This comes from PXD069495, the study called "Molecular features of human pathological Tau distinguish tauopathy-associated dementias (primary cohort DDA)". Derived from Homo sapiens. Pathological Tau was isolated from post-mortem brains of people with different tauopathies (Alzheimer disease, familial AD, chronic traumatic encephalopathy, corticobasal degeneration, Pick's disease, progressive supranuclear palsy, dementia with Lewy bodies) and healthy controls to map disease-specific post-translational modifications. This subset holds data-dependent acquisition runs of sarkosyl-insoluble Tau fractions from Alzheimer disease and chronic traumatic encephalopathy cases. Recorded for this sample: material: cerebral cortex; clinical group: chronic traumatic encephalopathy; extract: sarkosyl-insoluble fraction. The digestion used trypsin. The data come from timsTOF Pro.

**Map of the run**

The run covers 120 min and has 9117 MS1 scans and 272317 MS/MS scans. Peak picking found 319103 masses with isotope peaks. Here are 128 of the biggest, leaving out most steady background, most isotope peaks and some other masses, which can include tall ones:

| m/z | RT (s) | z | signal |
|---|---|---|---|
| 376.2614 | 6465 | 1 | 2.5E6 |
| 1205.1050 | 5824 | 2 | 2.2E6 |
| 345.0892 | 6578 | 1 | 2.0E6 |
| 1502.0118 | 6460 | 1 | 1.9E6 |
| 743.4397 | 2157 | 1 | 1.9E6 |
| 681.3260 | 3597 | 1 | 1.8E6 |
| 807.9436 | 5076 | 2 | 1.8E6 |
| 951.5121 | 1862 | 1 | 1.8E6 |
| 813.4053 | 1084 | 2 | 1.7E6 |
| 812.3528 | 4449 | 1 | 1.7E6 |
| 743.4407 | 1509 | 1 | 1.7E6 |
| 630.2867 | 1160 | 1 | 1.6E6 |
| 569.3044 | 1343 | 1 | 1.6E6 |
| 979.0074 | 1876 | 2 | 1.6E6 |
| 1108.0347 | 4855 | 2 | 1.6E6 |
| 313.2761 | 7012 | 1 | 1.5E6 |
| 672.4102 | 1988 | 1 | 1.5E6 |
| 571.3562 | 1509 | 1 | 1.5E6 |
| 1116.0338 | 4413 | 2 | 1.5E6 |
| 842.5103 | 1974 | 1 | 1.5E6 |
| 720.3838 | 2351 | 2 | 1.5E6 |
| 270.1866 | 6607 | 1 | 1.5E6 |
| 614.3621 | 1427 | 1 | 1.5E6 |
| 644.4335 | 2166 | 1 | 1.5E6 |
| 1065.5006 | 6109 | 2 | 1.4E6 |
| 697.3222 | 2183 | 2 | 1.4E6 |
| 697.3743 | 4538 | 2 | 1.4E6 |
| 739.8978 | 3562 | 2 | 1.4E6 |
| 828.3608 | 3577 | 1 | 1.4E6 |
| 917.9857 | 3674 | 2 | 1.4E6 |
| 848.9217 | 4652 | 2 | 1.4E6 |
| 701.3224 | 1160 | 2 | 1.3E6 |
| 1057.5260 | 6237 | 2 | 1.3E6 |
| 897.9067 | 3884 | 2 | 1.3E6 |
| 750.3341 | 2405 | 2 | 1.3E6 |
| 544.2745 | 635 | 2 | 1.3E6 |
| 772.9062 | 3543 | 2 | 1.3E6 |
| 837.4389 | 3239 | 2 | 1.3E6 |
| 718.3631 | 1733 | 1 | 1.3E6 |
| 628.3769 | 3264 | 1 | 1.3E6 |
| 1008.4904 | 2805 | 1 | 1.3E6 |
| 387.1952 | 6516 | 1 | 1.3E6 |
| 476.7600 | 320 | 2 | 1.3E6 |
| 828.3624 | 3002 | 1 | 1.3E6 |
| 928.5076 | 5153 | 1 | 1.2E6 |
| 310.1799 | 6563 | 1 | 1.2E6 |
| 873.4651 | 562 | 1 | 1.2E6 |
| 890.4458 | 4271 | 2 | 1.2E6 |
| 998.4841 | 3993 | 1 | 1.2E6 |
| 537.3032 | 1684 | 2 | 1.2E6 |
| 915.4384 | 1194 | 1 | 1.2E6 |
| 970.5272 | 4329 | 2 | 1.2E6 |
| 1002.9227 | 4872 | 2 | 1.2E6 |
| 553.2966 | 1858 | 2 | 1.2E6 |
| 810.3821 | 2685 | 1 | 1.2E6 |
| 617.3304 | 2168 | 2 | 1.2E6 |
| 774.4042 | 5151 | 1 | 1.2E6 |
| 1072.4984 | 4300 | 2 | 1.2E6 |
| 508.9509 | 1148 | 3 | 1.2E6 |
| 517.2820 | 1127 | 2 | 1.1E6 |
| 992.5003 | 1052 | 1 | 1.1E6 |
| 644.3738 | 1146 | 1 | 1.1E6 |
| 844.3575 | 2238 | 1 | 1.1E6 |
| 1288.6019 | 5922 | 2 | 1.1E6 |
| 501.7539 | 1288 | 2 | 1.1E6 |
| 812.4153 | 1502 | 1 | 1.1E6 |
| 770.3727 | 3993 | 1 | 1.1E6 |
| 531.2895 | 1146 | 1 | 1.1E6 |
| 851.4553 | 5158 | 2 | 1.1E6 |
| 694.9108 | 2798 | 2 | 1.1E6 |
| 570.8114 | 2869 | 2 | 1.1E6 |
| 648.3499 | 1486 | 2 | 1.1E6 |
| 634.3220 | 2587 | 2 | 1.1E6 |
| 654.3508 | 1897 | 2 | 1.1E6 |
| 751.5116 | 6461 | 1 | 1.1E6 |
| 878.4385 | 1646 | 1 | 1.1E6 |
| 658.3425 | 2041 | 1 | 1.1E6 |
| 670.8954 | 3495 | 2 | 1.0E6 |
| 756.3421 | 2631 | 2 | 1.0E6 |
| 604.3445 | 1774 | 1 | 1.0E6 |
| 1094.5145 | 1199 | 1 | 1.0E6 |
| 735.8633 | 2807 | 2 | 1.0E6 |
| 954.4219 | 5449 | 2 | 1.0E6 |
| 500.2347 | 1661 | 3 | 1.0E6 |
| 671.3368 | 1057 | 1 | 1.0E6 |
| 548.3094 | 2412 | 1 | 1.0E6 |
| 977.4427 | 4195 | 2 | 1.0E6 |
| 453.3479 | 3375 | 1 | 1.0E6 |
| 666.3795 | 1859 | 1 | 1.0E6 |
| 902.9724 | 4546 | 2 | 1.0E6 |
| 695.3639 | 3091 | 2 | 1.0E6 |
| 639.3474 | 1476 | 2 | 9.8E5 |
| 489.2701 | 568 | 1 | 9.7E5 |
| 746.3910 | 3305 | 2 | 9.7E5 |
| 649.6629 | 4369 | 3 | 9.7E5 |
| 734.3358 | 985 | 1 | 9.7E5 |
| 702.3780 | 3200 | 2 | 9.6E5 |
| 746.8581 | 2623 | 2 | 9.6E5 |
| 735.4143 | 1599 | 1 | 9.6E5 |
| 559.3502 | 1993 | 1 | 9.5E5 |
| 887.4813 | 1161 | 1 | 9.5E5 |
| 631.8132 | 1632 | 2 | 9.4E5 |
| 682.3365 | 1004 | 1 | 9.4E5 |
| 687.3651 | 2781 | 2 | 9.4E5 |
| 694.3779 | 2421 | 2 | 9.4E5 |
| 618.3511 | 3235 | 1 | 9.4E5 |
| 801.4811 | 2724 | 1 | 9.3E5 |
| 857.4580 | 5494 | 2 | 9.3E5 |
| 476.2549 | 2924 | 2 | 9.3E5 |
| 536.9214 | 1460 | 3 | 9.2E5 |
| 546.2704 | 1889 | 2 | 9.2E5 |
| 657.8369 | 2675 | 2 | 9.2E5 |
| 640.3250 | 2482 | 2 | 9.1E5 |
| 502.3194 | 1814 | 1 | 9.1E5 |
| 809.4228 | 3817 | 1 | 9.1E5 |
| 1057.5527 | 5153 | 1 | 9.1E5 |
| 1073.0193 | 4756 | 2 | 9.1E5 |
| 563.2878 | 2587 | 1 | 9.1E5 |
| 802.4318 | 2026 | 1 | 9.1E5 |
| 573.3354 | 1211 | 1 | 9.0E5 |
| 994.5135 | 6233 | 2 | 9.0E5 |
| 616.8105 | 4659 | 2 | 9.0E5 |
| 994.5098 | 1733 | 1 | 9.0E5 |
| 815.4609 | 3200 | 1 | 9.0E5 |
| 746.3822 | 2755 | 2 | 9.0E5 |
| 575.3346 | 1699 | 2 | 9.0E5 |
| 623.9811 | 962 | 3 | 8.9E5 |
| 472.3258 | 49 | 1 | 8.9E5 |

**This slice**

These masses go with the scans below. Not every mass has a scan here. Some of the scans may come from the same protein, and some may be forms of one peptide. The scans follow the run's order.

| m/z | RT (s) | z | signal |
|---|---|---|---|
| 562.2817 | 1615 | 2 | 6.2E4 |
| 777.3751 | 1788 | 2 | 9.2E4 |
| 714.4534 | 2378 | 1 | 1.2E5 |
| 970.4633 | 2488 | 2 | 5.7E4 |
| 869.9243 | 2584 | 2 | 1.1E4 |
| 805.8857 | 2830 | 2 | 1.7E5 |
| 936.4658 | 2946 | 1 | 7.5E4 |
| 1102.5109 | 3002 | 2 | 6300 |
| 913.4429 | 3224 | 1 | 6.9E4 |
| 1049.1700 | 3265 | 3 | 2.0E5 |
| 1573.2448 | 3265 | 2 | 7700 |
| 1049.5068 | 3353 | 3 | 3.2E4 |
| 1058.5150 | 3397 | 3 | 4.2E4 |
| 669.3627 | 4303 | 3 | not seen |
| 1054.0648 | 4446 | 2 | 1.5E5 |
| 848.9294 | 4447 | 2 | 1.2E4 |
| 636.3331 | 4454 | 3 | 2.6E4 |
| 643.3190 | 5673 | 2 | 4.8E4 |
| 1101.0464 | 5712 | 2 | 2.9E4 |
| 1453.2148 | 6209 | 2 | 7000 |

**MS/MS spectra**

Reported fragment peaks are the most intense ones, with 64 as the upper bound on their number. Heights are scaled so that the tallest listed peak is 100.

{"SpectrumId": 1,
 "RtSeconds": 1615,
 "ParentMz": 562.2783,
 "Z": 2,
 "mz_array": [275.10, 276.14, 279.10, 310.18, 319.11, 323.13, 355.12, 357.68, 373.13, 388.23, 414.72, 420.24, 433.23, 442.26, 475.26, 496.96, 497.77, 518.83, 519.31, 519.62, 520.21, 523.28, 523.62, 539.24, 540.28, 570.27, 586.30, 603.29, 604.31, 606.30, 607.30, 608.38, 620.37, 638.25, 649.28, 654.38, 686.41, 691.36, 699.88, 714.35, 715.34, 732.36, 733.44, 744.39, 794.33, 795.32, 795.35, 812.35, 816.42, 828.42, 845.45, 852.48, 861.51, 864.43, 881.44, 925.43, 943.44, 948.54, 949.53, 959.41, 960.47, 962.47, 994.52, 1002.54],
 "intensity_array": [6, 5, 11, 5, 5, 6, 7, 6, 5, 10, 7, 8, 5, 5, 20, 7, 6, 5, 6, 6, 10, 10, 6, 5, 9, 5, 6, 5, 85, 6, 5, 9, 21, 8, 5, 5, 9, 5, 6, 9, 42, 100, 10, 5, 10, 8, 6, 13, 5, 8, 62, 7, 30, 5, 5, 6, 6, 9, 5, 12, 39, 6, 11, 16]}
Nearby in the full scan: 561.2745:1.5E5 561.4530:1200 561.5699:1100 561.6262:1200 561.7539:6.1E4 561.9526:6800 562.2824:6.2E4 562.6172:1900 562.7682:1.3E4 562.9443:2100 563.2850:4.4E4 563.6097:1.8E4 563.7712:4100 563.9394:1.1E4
Likeliest peptide: YDLQESNVR
Chance of being right: 0.99
Other contenders: none in contention
Fragment ions: {"388.23": "y_3+", "475.26": "y_4+", "604.31": "y_5+", "732.36": "y_6+", "845.45": "y_7+", "960.47": "y_8+", "279.10": "b_2+", "649.28": "b_5+", "586.30": "y_5-H2O+", "714.35": "y_6-H2O+", "715.34": "y_6-NH3+", "357.68": "y_6-H2O++", "828.42": "y_7-NH3+", "414.72": "y_7-NH3++"}

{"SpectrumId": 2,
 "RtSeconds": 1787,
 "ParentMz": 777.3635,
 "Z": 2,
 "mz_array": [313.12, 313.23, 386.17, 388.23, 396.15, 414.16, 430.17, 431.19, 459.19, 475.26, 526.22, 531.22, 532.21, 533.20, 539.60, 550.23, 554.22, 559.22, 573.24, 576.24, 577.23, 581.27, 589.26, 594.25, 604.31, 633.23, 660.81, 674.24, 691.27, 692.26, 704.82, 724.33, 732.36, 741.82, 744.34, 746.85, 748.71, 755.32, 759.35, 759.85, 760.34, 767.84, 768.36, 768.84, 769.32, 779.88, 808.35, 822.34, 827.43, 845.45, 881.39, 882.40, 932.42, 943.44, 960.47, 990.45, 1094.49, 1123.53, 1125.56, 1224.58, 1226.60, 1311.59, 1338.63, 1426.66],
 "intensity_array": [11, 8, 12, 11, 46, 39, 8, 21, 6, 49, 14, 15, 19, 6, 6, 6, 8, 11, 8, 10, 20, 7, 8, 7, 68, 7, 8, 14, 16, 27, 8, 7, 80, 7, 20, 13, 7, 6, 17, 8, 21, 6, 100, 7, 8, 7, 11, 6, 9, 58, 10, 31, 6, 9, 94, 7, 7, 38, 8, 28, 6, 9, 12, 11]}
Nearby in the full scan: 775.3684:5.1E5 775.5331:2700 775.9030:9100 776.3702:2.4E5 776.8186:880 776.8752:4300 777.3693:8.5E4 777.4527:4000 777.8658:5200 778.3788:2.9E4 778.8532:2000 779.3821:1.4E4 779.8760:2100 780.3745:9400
Relative to scan 1, the neutral mass is about 430.17 Da heavier. Recurring here: that scan's y_3+, y_4+, y_5+, y_6+, y_7+ and y_8+.
Likeliest peptide: QSNTYDLQESNVR
Chance of being right: 0.99
Other contenders: none in contention
Fragment ions: {"388.23": "y_3+", "475.26": "y_4+", "604.31": "y_5+", "732.36": "y_6+", "845.45": "y_7+", "960.47": "y_8+", "1123.53": "y_9+", "1224.58": "y_10+", "1338.63": "y_11+", "431.19": "b_4+", "594.25": "b_5+", "827.43": "y_7-H2O+", "943.44": "y_8-NH3+", "660.81": "y_11-H2O++", "704.82": "y_12-NH3++", "313.12": "b_3-NH3+", "414.16": "b_4-NH3+", "576.24": "b_5-H2O+", "577.23": "b_5-NH3+", "691.27": "b_6-H2O+", "692.26": "b_6-NH3+", "932.42": "b_8-H2O+", "768.36": "precursor-H2O++", "768.84": "precursor-NH3++"}

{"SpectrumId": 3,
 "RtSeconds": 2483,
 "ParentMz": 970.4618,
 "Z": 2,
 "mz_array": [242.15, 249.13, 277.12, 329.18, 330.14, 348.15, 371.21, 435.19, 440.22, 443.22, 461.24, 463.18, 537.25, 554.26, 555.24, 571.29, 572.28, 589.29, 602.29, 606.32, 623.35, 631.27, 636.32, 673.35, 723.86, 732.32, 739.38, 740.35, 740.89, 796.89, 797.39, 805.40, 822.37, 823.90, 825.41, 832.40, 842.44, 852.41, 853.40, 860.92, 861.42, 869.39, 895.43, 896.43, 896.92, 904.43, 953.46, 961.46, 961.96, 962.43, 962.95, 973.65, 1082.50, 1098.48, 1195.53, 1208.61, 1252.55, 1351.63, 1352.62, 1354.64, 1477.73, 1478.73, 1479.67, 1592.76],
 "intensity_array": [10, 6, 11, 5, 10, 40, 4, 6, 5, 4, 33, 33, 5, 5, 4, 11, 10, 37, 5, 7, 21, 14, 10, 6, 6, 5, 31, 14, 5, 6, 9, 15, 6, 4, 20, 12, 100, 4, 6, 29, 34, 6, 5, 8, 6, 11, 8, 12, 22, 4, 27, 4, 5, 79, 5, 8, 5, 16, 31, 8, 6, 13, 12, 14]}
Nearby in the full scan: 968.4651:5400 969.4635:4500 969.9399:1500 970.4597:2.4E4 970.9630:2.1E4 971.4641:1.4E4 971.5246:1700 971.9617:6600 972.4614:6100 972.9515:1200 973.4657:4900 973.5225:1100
Likeliest peptide: FEGEPATHTQPGVQLQSN
Chance of being right: 0.99
Other contenders: none in contention
Fragment ions: {"348.15": "y_3+", "461.24": "y_4+", "589.29": "y_5+", "842.44": "y_8+", "1208.61": "y_11+", "1477.73": "y_14+", "739.38": "y_14++", "832.40": "y_16++", "896.92": "y_17++", "277.12": "b_2+", "463.18": "b_4+", "631.27": "b_6+", "732.32": "b_7+", "869.39": "b_8+", "1098.48": "b_10+", "1195.53": "b_11+", "1252.55": "b_12+", "1351.63": "b_13+", "1479.67": "b_14+", "740.35": "b_14++", "1592.76": "b_15+", "796.89": "b_15++", "860.92": "b_16++", "904.43": "b_17++", "330.14": "y_3-H2O+", "443.22": "y_4-H2O+", "571.29": "y_5-H2O+", "825.41": "y_8-NH3+", "953.46": "y_9-NH3+", "823.90": "y_16-NH3++", "852.41": "b_16-NH3++", "895.43": "b_17-H2O++", "435.19": "a_4+", "961.46": "precursor-H2O++", "961.96": "precursor-NH3++", "329.18": "internal LQS", "623.35": "internal PGVQLQ", "797.39": "b_15++ isotope", "861.42": "b_16++ isotope"}

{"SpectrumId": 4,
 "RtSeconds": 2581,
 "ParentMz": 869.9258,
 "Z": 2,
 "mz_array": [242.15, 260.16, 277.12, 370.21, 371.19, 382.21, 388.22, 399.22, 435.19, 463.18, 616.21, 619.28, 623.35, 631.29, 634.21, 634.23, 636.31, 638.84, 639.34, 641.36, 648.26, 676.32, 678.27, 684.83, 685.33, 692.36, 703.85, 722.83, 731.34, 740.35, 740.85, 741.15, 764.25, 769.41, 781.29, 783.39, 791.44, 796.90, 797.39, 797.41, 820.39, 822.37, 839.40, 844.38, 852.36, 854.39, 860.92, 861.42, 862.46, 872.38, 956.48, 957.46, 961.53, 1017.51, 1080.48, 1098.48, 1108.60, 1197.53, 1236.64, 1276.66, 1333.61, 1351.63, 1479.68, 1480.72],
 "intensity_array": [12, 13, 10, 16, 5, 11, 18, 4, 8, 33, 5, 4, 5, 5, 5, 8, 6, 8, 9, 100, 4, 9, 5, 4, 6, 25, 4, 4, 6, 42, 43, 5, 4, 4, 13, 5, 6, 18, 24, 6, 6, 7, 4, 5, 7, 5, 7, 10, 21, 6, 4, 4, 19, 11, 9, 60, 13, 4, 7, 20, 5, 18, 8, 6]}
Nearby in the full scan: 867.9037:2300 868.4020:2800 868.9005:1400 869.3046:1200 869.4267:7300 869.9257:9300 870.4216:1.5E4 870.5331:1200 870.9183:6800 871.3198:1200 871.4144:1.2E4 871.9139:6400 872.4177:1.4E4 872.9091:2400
Against scan 3, this peptide measures about 201.07 Da lighter. Shared peaks include scan 3's b_2+, b_4+, b_10+, b_13+, b_14+, b_14++ and b_15++. Moved by the same mass, divided by the ion's charge: that scan's y_4+ to 260.16 (y_2+ here), y_5+ to 388.22 (y_3+ here), y_8+ to 641.36 (y_6+ here), y_14+ to 1276.66 (y_12+ here), y_14++ to 638.84 (y_12++ here).
Likeliest peptide: FEGEPATHTQPGVQLQ
Chance of being right: 0.99
Other contenders: none in contention
Fragment ions: {"260.16": "y_2+", "388.22": "y_3+", "641.36": "y_6+", "769.41": "y_7+", "1276.66": "y_12+", "638.84": "y_12++", "277.12": "b_2+", "463.18": "b_4+", "435.19": "b_8++", "1098.48": "b_10+", "1351.63": "b_13+", "676.32": "b_13++", "1479.68": "b_14+", "740.35": "b_14++", "796.90": "b_15++", "242.15": "y_2-H2O+", "370.21": "y_3-H2O+", "371.19": "y_3-NH3+", "1080.48": "b_10-H2O+", "1333.61": "b_13-H2O+", "731.34": "b_14-H2O++", "860.92": "precursor-H2O++", "861.42": "precursor-NH3++", "382.21": "internal QPGV", "636.31": "internal PATHTQ", "639.34": "y_12++ isotope", "740.85": "b_14++ isotope"}

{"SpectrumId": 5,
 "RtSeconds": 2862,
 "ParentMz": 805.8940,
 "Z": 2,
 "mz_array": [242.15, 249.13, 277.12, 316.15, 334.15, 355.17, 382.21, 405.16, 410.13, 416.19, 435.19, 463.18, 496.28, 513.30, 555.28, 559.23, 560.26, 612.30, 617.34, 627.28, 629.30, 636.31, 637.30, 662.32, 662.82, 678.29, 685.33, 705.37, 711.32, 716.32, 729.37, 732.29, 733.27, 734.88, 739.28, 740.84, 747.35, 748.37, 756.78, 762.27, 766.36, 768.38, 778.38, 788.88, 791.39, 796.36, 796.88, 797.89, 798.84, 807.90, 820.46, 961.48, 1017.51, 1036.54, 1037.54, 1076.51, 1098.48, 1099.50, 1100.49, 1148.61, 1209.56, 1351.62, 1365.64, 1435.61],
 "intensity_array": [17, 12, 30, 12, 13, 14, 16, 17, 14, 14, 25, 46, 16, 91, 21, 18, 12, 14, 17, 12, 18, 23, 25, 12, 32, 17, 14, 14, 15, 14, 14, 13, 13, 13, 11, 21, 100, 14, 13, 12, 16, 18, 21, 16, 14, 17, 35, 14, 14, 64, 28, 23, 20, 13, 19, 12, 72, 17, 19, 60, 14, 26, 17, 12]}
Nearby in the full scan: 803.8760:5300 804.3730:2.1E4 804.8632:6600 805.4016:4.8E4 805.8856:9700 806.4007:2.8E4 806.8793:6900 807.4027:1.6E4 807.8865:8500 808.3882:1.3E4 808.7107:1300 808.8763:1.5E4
Compared with scan 4, the neutral mass is about 128.06 Da lighter. The peaks in common include scan 4's b_2+, b_4+, b_8++, b_10+ and b_13+. Moved by the same mass: scan 4's y_6+ to 513.30 (y_5+ here), y_12+ to 1148.61 (y_11+ here).
Likeliest peptide: FEGEPATHTQPGVQL
Chance of being right: 0.60
Other contenders: none in contention
Fragment ions: {"513.30": "y_5+", "1148.61": "y_11+", "277.12": "b_2+", "334.15": "b_3+", "463.18": "b_4+", "435.19": "b_8++", "1098.48": "b_10+", "1351.62": "b_13+", "496.28": "y_5-NH3+", "249.13": "a_2+", "796.88": "precursor-H2O++", "382.21": "internal QPGV", "636.31": "internal PATHTQ"}

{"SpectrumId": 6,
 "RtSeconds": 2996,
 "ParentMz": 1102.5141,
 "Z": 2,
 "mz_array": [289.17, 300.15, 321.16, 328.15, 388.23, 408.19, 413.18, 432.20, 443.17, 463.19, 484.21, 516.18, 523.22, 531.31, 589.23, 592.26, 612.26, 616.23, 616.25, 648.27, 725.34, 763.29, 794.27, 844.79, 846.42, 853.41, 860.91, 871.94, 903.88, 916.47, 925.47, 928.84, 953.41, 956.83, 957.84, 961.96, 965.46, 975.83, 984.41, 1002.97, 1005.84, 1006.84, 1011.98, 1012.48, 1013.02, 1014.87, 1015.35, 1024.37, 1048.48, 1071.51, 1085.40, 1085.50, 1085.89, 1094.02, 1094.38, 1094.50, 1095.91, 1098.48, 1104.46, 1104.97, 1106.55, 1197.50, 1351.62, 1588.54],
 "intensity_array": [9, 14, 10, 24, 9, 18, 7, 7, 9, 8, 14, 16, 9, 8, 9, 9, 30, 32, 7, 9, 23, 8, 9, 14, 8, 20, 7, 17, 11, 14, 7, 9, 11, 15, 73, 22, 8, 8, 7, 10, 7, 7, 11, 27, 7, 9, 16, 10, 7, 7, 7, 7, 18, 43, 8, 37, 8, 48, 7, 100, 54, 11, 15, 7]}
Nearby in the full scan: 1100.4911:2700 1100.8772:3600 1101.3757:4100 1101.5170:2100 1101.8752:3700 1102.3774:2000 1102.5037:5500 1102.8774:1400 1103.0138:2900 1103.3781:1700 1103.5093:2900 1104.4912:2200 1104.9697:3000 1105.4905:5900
Against scan 3, this peptide measures about 264.10 Da heavier. The peaks in common include that scan's b_4+, b_10+, b_13+ and b_16++. Moved by the same mass: that scan's y_3+ to 612.26 (y_5+ here), y_4+ to 725.34 (y_6+ here), y_5+ to 853.41 (y_7+ here), y_8+ to 1106.55 (y_10+ here).
Likeliest peptide: FEGEPATHTQPGVQLQSNTY
Chance of being right: 0.85
Other contenders: none in contention
Fragment ions: {"484.21": "y_4+", "612.26": "y_5+", "725.34": "y_6+", "853.41": "y_7+", "1106.55": "y_10+", "463.19": "b_4+", "1098.48": "b_10+", "1351.62": "b_13+", "860.91": "b_16++", "1011.98": "b_19++", "1002.97": "b_19-H2O++", "1094.02": "precursor-NH3++"}

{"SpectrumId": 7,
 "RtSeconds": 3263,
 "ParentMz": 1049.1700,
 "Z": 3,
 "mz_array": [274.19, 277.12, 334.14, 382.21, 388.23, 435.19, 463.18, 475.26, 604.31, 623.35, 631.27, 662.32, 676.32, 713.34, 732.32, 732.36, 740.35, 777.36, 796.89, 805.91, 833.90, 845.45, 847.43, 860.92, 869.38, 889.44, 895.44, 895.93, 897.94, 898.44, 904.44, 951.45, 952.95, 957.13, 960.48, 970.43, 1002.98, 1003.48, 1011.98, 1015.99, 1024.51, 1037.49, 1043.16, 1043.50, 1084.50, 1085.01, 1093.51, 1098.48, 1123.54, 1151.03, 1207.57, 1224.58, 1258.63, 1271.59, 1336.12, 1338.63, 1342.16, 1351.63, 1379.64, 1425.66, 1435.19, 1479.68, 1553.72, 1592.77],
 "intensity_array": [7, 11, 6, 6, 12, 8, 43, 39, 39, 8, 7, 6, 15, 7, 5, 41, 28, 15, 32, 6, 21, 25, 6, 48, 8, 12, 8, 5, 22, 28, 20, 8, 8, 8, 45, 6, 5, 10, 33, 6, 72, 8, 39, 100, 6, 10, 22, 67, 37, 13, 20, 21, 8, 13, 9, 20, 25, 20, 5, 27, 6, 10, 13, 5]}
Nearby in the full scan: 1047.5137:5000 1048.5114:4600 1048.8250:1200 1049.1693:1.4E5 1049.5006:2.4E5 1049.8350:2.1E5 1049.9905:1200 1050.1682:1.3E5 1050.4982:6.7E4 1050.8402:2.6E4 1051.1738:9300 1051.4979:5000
Compared with scan 6, this peptide measures about 941.47 Da heavier. Shared peaks include that scan's b_4+, b_10+, b_13+, b_16++ and b_19++. Moved by the same mass: that scan's y_4+ to 1425.66 (y_12+ here), y_5+ to 1553.72 (y_13+ here).
Likeliest peptide: FEGEPATHTQPGVQLQSNTYDLQESNVR
Chance of being right: 0.99
Other contenders: none in contention
Fragment ions: {"274.19": "y_2+", "388.23": "y_3+", "475.26": "y_4+", "604.31": "y_5+", "732.36": "y_6+", "845.45": "y_7+", "960.48": "y_8+", "1123.54": "y_9+", "1224.58": "y_10+", "1338.63": "y_11+", "1425.66": "y_12+", "713.34": "y_12++", "1553.72": "y_13+", "777.36": "y_13++", "833.90": "y_14++", "897.94": "y_15++", "1024.51": "y_18++", "1342.16": "y_24++", "1435.19": "y_26++", "957.13": "y_26+++", "277.12": "b_2+", "334.14": "b_3+", "463.18": "b_4+", "631.27": "b_6+", "732.32": "b_7+", "869.38": "b_8+", "435.19": "b_8++", "970.43": "b_9+", "1098.48": "b_10+", "1351.63": "b_13+", "676.32": "b_13++", "1479.68": "b_14+", "740.35": "b_14++", "1592.77": "b_15+", "796.89": "b_15++", "860.92": "b_16++", "904.44": "b_17++", "1011.98": "b_19++", "1093.51": "b_20++", "1151.03": "b_21++", "1207.57": "b_22++", "1271.59": "b_23++", "1336.12": "b_24++", "1379.64": "b_25++", "1015.99": "y_18-NH3++", "895.44": "b_17-H2O++", "895.93": "b_17-NH3++", "952.95": "b_18-NH3++", "1002.98": "b_19-H2O++", "1003.48": "b_19-NH3++", "1084.50": "b_20-H2O++", "1085.01": "b_20-NH3++", "1043.16": "precursor-H2O+++", "1043.50": "precursor-NH3+++", "382.21": "internal QPGV", "623.35": "internal PGVQLQ", "898.44": "y_15++ isotope"}

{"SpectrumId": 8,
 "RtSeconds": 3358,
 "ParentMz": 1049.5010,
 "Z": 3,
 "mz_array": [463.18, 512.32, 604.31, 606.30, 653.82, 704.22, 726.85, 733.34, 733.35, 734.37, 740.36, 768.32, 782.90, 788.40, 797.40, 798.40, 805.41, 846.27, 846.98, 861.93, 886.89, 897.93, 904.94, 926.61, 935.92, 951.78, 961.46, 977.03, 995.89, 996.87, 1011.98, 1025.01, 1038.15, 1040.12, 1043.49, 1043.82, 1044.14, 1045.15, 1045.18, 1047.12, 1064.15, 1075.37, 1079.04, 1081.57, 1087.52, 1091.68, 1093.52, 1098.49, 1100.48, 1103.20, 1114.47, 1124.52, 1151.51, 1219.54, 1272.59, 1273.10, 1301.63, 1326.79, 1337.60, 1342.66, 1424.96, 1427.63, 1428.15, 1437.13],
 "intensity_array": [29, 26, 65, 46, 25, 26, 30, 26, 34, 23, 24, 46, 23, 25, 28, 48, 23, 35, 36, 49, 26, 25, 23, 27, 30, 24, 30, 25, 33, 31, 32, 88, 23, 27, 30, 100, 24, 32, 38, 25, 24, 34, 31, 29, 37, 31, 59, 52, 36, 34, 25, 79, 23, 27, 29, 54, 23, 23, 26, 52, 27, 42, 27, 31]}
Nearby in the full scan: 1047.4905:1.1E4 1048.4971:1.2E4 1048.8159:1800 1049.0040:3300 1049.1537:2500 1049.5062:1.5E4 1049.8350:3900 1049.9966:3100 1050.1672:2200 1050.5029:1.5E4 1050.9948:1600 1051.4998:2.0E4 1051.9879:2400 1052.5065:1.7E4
Compared with scan 7, this peptide measures about 0.99 Da heavier. Shared peaks include scan 7's b_4+, b_10+, b_19++, b_20++ and y_5+. Moved by the same mass, divided by the ion's charge: that scan's y_6+ to 733.34, y_8+ to 961.46, y_9+ to 1124.52, y_18++ to 1025.01, y_24++ to 1342.66.
Likeliest peptide: FEGEPATHTQPGVQLQSNTYDLQ[Deamidated]ESNVR
Chance of being right: 0.75
Other contenders: FEGEPATHTQPGVQLQSNTYDLQESN[Deamidated]VR (confidence 0.05)
Positional isomers that this scan does not fully resolve.
Fragment ions (best match): {"604.31": "y_5+", "733.34": "y_6+", "961.46": "y_8+", "1124.52": "y_9+", "1025.01": "y_18++", "1342.66": "y_24++", "463.18": "b_4+", "1098.49": "b_10+", "1011.98": "b_19++", "1093.52": "b_20++", "1437.13": "b_26++", "1428.15": "b_26-H2O++", "1043.49": "precursor-H2O+++", "1043.82": "precursor-NH3+++"}

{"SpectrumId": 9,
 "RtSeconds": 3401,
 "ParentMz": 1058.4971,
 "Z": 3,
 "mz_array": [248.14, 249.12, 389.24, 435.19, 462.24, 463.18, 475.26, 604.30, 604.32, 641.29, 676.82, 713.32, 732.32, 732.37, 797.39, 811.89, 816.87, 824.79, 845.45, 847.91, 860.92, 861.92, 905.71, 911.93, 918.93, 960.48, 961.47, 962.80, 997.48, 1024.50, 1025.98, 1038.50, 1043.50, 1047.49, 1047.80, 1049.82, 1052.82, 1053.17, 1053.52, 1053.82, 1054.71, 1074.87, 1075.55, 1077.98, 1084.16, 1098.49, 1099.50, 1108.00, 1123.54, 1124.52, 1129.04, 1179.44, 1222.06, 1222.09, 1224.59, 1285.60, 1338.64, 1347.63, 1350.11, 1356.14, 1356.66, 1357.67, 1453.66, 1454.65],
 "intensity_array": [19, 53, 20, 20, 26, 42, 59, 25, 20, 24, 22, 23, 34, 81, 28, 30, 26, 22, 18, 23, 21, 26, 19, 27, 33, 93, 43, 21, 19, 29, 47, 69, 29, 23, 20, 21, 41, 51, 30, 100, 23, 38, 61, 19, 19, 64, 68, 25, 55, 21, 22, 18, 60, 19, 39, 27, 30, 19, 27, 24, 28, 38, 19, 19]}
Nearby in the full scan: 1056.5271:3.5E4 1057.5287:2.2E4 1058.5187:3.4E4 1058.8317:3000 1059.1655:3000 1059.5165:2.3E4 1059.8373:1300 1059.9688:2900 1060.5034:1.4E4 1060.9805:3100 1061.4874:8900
Likeliest peptide: unknown

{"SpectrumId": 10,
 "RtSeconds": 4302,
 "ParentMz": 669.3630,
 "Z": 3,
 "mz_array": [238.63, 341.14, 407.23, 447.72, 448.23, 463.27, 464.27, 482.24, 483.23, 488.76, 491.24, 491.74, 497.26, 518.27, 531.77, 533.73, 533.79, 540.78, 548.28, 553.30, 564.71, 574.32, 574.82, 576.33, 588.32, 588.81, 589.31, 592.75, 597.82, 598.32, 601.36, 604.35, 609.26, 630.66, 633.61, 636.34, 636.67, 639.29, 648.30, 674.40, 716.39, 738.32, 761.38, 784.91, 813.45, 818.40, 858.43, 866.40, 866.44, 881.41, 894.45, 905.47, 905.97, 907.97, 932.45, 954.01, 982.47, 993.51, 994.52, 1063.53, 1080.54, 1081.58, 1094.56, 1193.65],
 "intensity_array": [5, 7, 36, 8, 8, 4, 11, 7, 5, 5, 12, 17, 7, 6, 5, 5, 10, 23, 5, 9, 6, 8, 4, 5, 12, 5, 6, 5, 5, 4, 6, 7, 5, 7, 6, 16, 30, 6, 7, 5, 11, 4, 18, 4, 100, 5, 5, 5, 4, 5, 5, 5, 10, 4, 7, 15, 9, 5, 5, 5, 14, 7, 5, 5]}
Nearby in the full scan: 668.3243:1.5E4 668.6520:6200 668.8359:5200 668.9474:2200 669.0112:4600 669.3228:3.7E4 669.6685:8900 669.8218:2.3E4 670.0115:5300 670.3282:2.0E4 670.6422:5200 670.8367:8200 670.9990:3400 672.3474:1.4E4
Likeliest peptide: VPLAGHVGFDSLPDQLVNK
Chance of being right: 0.99
Other contenders: none in contention
Fragment ions: {"601.36": "y_5+", "716.39": "y_6+", "813.45": "y_7+", "407.23": "y_7++", "784.91": "y_14++", "905.47": "y_17++", "954.01": "y_18++", "636.34": "y_18+++", "674.40": "b_7+", "993.51": "b_10+", "497.26": "b_10++", "1080.54": "b_11+", "540.78": "b_11++", "1193.65": "b_12+", "531.77": "b_11-H2O++", "588.32": "b_12-H2O++", "341.14": "internal PDQ", "553.30": "internal PDQLV", "636.67": "y_18+++ isotope", "994.52": "b_10+ isotope"}

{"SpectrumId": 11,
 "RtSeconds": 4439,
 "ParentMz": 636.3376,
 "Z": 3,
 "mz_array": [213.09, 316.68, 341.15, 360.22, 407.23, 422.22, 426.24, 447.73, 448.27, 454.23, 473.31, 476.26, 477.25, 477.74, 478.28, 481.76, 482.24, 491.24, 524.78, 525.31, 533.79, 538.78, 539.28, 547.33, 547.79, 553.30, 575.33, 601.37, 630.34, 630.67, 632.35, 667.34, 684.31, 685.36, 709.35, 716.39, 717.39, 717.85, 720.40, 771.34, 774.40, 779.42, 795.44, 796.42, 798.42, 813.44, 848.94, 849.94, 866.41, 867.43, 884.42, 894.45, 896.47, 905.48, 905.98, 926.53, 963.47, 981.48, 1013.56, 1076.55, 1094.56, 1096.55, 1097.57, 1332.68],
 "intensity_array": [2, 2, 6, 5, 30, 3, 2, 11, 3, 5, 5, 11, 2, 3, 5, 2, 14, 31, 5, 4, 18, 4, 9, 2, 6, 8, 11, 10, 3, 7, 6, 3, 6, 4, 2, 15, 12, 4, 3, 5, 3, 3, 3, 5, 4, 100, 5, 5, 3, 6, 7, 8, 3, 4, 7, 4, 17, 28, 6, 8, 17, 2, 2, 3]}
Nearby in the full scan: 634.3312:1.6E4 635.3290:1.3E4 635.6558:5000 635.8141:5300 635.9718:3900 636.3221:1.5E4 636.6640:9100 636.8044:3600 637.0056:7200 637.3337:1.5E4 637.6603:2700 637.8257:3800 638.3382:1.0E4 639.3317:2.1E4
Relative to scan 10, the neutral mass is about 99.08 Da lighter. The peaks in common include scan 10's y_5+, y_6+, y_7+, y_7++ and y_17++. Shifted by that mass, divided by the ion's charge: that scan's b_7+ to 575.33 (b_6+ here), b_10+ to 894.45 (b_9+ here), b_10++ to 447.73 (b_9++ here), b_11+ to 981.48 (b_10+ here), b_11++ to 491.24 (b_10++ here).
Likeliest peptide: PLAGHVGFDSLPDQLVNK
Chance of being right: 0.99
Other contenders: none in contention
Fragment ions: {"360.22": "y_3+", "473.31": "y_4+", "601.37": "y_5+", "716.39": "y_6+", "813.44": "y_7+", "407.23": "y_7++", "926.53": "y_8+", "1013.56": "y_9+", "1332.68": "y_12+", "848.94": "y_16++", "905.48": "y_17++", "476.26": "b_5+", "575.33": "b_6+", "632.35": "b_7+", "316.68": "b_7++", "779.42": "b_8+", "894.45": "b_9+", "447.73": "b_9++", "981.48": "b_10+", "491.24": "b_10++", "1094.56": "b_11+", "547.79": "b_11++", "717.85": "b_14++", "774.40": "b_15++", "795.44": "y_7-H2O+", "796.42": "y_7-NH3+", "896.47": "y_17-H2O++", "963.47": "b_10-H2O+", "482.24": "b_10-H2O++", "1076.55": "b_11-H2O+", "538.78": "b_11-H2O++", "709.35": "b_14-NH3++", "448.27": "a_5+", "547.33": "a_6+", "630.34": "precursor-H2O+++", "341.15": "internal PDQ", "454.23": "internal LPDQ", "553.30": "internal PDQLV", "667.34": "internal PDQLVN", "905.98": "y_17++ isotope"}

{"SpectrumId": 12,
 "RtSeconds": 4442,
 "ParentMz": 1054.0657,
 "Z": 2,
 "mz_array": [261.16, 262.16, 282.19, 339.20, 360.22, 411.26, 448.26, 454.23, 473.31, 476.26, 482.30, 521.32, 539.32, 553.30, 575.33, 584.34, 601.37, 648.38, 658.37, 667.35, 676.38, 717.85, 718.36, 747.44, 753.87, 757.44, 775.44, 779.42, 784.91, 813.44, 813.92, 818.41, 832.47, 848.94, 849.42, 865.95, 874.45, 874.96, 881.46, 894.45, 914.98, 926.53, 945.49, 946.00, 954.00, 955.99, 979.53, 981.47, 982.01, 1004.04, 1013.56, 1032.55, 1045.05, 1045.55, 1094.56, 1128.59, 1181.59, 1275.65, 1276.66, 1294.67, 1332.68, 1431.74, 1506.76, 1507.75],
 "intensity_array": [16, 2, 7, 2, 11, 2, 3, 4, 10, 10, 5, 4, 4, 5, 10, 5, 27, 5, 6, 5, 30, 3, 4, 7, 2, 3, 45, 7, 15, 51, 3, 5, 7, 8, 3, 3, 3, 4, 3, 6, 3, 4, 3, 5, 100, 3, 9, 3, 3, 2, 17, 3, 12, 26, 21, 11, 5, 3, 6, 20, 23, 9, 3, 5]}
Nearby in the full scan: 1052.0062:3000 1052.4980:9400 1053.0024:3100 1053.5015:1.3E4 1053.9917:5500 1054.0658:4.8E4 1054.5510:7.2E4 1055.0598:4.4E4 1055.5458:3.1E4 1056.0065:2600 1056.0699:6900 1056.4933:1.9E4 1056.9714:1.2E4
Against scan 10, this peptide measures about 101.05 Da heavier. Recurring here: scan 10's y_5+, y_7+, y_14++ and y_18++. Shifted by that mass: that scan's b_7+ to 775.44 (b_8+ here), b_10+ to 1094.56 (b_11+ here), b_11+ to 1181.59 (b_12+ here), b_12+ to 1294.67 (b_13+ here).
Likeliest peptide: TVPLAGHVGFDSLPDQLVNK
Chance of being right: 0.99
Other contenders: none in contention
Fragment ions: {"261.16": "y_2+", "360.22": "y_3+", "473.31": "y_4+", "601.37": "y_5+", "813.44": "y_7+", "926.53": "y_8+", "1013.56": "y_9+", "1128.59": "y_10+", "1275.65": "y_11+", "1332.68": "y_12+", "1431.74": "y_13+", "784.91": "y_14++", "848.94": "y_16++", "954.00": "y_18++", "411.26": "b_4+", "482.30": "b_5+", "539.32": "b_6+", "676.38": "b_7+", "775.44": "b_8+", "832.47": "b_9+", "979.53": "b_10+", "1094.56": "b_11+", "1181.59": "b_12+", "1294.67": "b_13+", "1506.76": "b_15+", "753.87": "b_15++", "874.45": "b_17++", "584.34": "y_5-NH3+", "945.49": "y_18-NH3++", "521.32": "b_6-H2O+", "658.37": "b_7-H2O+", "757.44": "b_8-H2O+", "1276.66": "b_13-H2O+", "865.95": "b_17-NH3++", "914.98": "b_18-H2O++", "648.38": "a_7+", "747.44": "a_8+", "1045.05": "precursor-H2O++", "1045.55": "precursor-NH3++", "339.20": "internal PLAG", "476.26": "internal PLAGH", "553.30": "internal PDQLV", "874.96": "b_17++ isotope", "946.00": "y_18-NH3++ isotope"}

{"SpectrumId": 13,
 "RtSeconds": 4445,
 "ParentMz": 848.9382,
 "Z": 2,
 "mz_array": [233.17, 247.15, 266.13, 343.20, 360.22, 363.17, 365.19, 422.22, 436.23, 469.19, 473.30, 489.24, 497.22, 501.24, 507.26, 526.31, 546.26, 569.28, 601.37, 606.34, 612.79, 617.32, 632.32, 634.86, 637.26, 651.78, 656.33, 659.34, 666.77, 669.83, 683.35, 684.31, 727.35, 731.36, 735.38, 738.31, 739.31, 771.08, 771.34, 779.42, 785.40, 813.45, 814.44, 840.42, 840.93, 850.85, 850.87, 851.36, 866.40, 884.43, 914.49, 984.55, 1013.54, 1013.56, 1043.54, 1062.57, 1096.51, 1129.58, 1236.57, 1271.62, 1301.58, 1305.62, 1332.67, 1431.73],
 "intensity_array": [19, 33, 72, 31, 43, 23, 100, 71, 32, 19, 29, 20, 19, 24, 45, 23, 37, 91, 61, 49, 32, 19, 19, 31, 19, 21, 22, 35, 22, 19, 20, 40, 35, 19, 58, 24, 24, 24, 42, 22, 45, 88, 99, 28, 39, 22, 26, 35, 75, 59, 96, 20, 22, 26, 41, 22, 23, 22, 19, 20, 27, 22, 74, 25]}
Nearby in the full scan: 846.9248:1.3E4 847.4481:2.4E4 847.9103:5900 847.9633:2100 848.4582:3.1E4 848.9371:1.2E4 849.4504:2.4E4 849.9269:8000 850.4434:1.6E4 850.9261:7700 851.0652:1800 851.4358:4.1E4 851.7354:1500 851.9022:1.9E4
Compared with scan 11, this peptide measures about 210.13 Da lighter. Recurring here: that scan's y_3+, y_4+, y_5+, y_7+, y_9+ and y_12+. Moved by the same mass: that scan's b_5+ to 266.13 (b_3+ here), b_6+ to 365.19 (b_4+ here), b_7+ to 422.22 (b_5+ here), b_8+ to 569.28 (b_6+ here), b_9+ to 684.31 (b_7+ here).
Likeliest peptide: AGHVGFDSLPDQLVNK
Chance of being right: 0.99
Other contenders: none in contention
Fragment ions: {"360.22": "y_3+", "473.30": "y_4+", "601.37": "y_5+", "813.45": "y_7+", "1013.56": "y_9+", "1332.67": "y_12+", "1431.73": "y_13+", "266.13": "b_3+", "365.19": "b_4+", "422.22": "b_5+", "569.28": "b_6+", "684.31": "b_7+", "771.34": "b_8+", "884.43": "b_9+", "1096.51": "b_11+", "612.79": "b_12++", "343.20": "y_3-NH3+", "866.40": "b_9-H2O+", "840.42": "precursor-NH3++", "840.93": "precursor-NH3++ isotope"}

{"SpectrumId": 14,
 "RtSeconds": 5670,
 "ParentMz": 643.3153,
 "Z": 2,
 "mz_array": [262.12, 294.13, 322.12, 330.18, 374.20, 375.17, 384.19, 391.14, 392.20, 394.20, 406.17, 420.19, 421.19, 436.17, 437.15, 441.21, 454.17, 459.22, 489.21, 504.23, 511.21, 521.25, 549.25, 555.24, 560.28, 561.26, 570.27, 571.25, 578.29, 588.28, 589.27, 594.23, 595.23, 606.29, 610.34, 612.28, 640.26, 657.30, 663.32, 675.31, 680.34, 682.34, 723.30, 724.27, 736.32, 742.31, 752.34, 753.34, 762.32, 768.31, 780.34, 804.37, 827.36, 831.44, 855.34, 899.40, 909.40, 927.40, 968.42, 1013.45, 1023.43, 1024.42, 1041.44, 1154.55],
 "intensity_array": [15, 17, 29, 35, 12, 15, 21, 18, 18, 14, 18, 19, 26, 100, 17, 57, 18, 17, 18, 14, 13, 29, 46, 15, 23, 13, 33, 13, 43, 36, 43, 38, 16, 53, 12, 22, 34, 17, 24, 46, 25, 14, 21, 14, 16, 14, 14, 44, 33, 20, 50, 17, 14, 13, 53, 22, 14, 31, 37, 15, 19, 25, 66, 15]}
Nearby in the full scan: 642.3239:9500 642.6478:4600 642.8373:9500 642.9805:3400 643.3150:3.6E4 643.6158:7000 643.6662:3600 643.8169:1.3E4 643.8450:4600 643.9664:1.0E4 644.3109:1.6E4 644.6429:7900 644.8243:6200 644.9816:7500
Likeliest peptide: SVSQGFC[Propionamide]FNIL
Chance of being right: 0.99
Other contenders: none in contention
Fragment ions: {"680.34": "y_5+", "459.22": "b_5+", "606.29": "b_6+", "780.34": "b_7+", "927.40": "b_8+", "1041.44": "b_9+", "1154.55": "b_10+", "663.32": "y_5-NH3+", "384.19": "b_4-H2O+", "441.21": "b_5-H2O+", "588.28": "b_6-H2O+", "762.32": "b_7-H2O+", "909.40": "b_8-H2O+", "1023.43": "b_9-H2O+", "1024.42": "b_9-NH3+", "578.29": "a_6+", "752.34": "a_7+", "1013.45": "a_9+", "420.19": "internal SQGF", "436.17": "internal C[Propionamide]FN", "549.25": "internal C[Propionamide]FNI"}

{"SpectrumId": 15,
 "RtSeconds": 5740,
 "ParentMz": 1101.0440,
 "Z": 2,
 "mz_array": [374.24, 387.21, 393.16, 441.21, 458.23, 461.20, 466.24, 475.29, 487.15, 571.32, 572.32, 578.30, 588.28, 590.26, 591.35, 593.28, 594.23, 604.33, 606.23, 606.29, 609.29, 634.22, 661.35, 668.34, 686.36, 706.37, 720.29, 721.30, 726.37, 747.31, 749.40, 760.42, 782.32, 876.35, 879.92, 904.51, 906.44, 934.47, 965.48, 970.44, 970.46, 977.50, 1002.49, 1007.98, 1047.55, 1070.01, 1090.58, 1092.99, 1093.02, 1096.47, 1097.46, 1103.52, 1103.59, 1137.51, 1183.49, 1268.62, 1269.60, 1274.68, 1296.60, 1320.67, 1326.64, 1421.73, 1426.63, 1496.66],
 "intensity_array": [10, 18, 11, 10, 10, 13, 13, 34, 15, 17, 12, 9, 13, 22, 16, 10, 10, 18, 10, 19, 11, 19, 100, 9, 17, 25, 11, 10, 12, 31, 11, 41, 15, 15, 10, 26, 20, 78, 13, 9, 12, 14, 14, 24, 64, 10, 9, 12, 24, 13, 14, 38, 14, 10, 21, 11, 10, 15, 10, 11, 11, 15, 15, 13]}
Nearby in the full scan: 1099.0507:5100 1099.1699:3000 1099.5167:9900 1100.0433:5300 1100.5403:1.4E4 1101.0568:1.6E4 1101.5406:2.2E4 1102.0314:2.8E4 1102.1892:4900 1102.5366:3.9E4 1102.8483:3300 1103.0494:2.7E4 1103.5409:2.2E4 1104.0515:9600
Likeliest peptide: SVSQGFC[Propionamide]FNILC[Propionamide]VGETGLGK
Chance of being right: 0.99
Other contenders: none in contention
Fragment ions: {"374.24": "y_4+", "475.29": "y_5+", "604.33": "y_6+", "661.35": "y_7+", "760.42": "y_8+", "934.47": "y_9+", "1047.55": "y_10+", "1274.68": "y_12+", "1421.73": "y_13+", "1007.98": "y_18++", "606.29": "b_6+", "441.21": "b_5-H2O+", "588.28": "b_6-H2O+", "1137.51": "b_10-NH3+", "578.30": "a_6+", "387.21": "internal LC[Propionamide]V"}
Likely also present: SDLEM[Oxidation]QYETLQEELM[Oxidation]ALK (2+), giving y_5+ 591.35, b_6+ 720.29, y_8+ 977.50, y_9+ 1090.58, y_11+ 1320.67

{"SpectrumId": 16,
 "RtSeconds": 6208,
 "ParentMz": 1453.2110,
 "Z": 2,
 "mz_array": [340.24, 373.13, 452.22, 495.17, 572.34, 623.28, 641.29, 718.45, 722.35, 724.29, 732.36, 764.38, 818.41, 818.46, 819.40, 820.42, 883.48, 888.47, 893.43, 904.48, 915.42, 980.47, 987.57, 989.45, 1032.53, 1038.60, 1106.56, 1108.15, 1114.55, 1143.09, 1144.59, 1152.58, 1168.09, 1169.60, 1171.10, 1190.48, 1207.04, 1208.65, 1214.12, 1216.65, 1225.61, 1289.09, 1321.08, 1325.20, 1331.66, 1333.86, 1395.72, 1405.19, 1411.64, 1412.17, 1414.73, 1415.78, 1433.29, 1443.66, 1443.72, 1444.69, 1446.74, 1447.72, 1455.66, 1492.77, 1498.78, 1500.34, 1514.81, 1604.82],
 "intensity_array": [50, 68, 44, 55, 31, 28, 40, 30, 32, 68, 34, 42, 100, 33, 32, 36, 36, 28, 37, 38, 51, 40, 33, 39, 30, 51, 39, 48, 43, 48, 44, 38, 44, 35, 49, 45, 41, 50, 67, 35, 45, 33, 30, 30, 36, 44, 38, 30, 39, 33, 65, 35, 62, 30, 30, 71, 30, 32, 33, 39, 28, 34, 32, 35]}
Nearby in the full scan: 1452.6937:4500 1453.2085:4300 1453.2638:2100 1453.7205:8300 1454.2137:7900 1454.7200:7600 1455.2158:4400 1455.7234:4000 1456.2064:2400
Likeliest peptide: none found

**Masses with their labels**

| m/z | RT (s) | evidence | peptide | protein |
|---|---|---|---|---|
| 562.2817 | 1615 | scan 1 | YDLQESNVR | SEPTIN6 |
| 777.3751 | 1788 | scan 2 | QSNTYDLQESNVR | SEPTIN6 |
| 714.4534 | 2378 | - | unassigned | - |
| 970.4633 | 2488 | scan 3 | FEGEPATHTQPGVQLQSN | SEPTIN6 |
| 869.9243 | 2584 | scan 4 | FEGEPATHTQPGVQLQ | SEPTIN6 |
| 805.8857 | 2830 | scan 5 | FEGEPATHTQPGVQL (uncertain) | SEPTIN6, if the peptide is right |
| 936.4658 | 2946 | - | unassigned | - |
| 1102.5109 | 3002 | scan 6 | FEGEPATHTQPGVQLQSNTY | SEPTIN6 |
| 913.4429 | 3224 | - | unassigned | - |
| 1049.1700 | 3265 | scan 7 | FEGEPATHTQPGVQLQSNTYDLQESNVR | SEPTIN6 |
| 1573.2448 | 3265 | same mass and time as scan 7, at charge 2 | FEGEPATHTQPGVQLQSNTYDLQESNVR | SEPTIN6 |
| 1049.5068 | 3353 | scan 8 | FEGEPATHTQPGVQLQSNTYDLQ[Deamidated]ESNVR (site uncertain) | SEPTIN6 |
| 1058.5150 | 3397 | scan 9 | unassigned | - |
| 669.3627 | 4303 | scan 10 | VPLAGHVGFDSLPDQLVNK | SEPTIN6 |
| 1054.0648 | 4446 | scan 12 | TVPLAGHVGFDSLPDQLVNK | SEPTIN6 |
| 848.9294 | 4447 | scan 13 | AGHVGFDSLPDQLVNK | SEPTIN6 |
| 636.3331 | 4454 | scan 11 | PLAGHVGFDSLPDQLVNK | SEPTIN6 |
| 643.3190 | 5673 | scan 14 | SVSQGFC[Propionamide]FNIL | SEPTIN6 |
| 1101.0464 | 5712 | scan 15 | SVSQGFC[Propionamide]FNILC[Propionamide]VGETGLGK | SEPTIN6 |
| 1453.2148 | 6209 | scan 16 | unassigned | - |

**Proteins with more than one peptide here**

- Scans 1, 2, 3, 4, 6, 7, 8, 10, 11, 12, 13, 14 and 15: 12 peptides of Septin-6 (SEPTIN6, Q14141). These scans cover residues 16-55 and 67-94 of its 434 residues. Scan 5 may belong here too.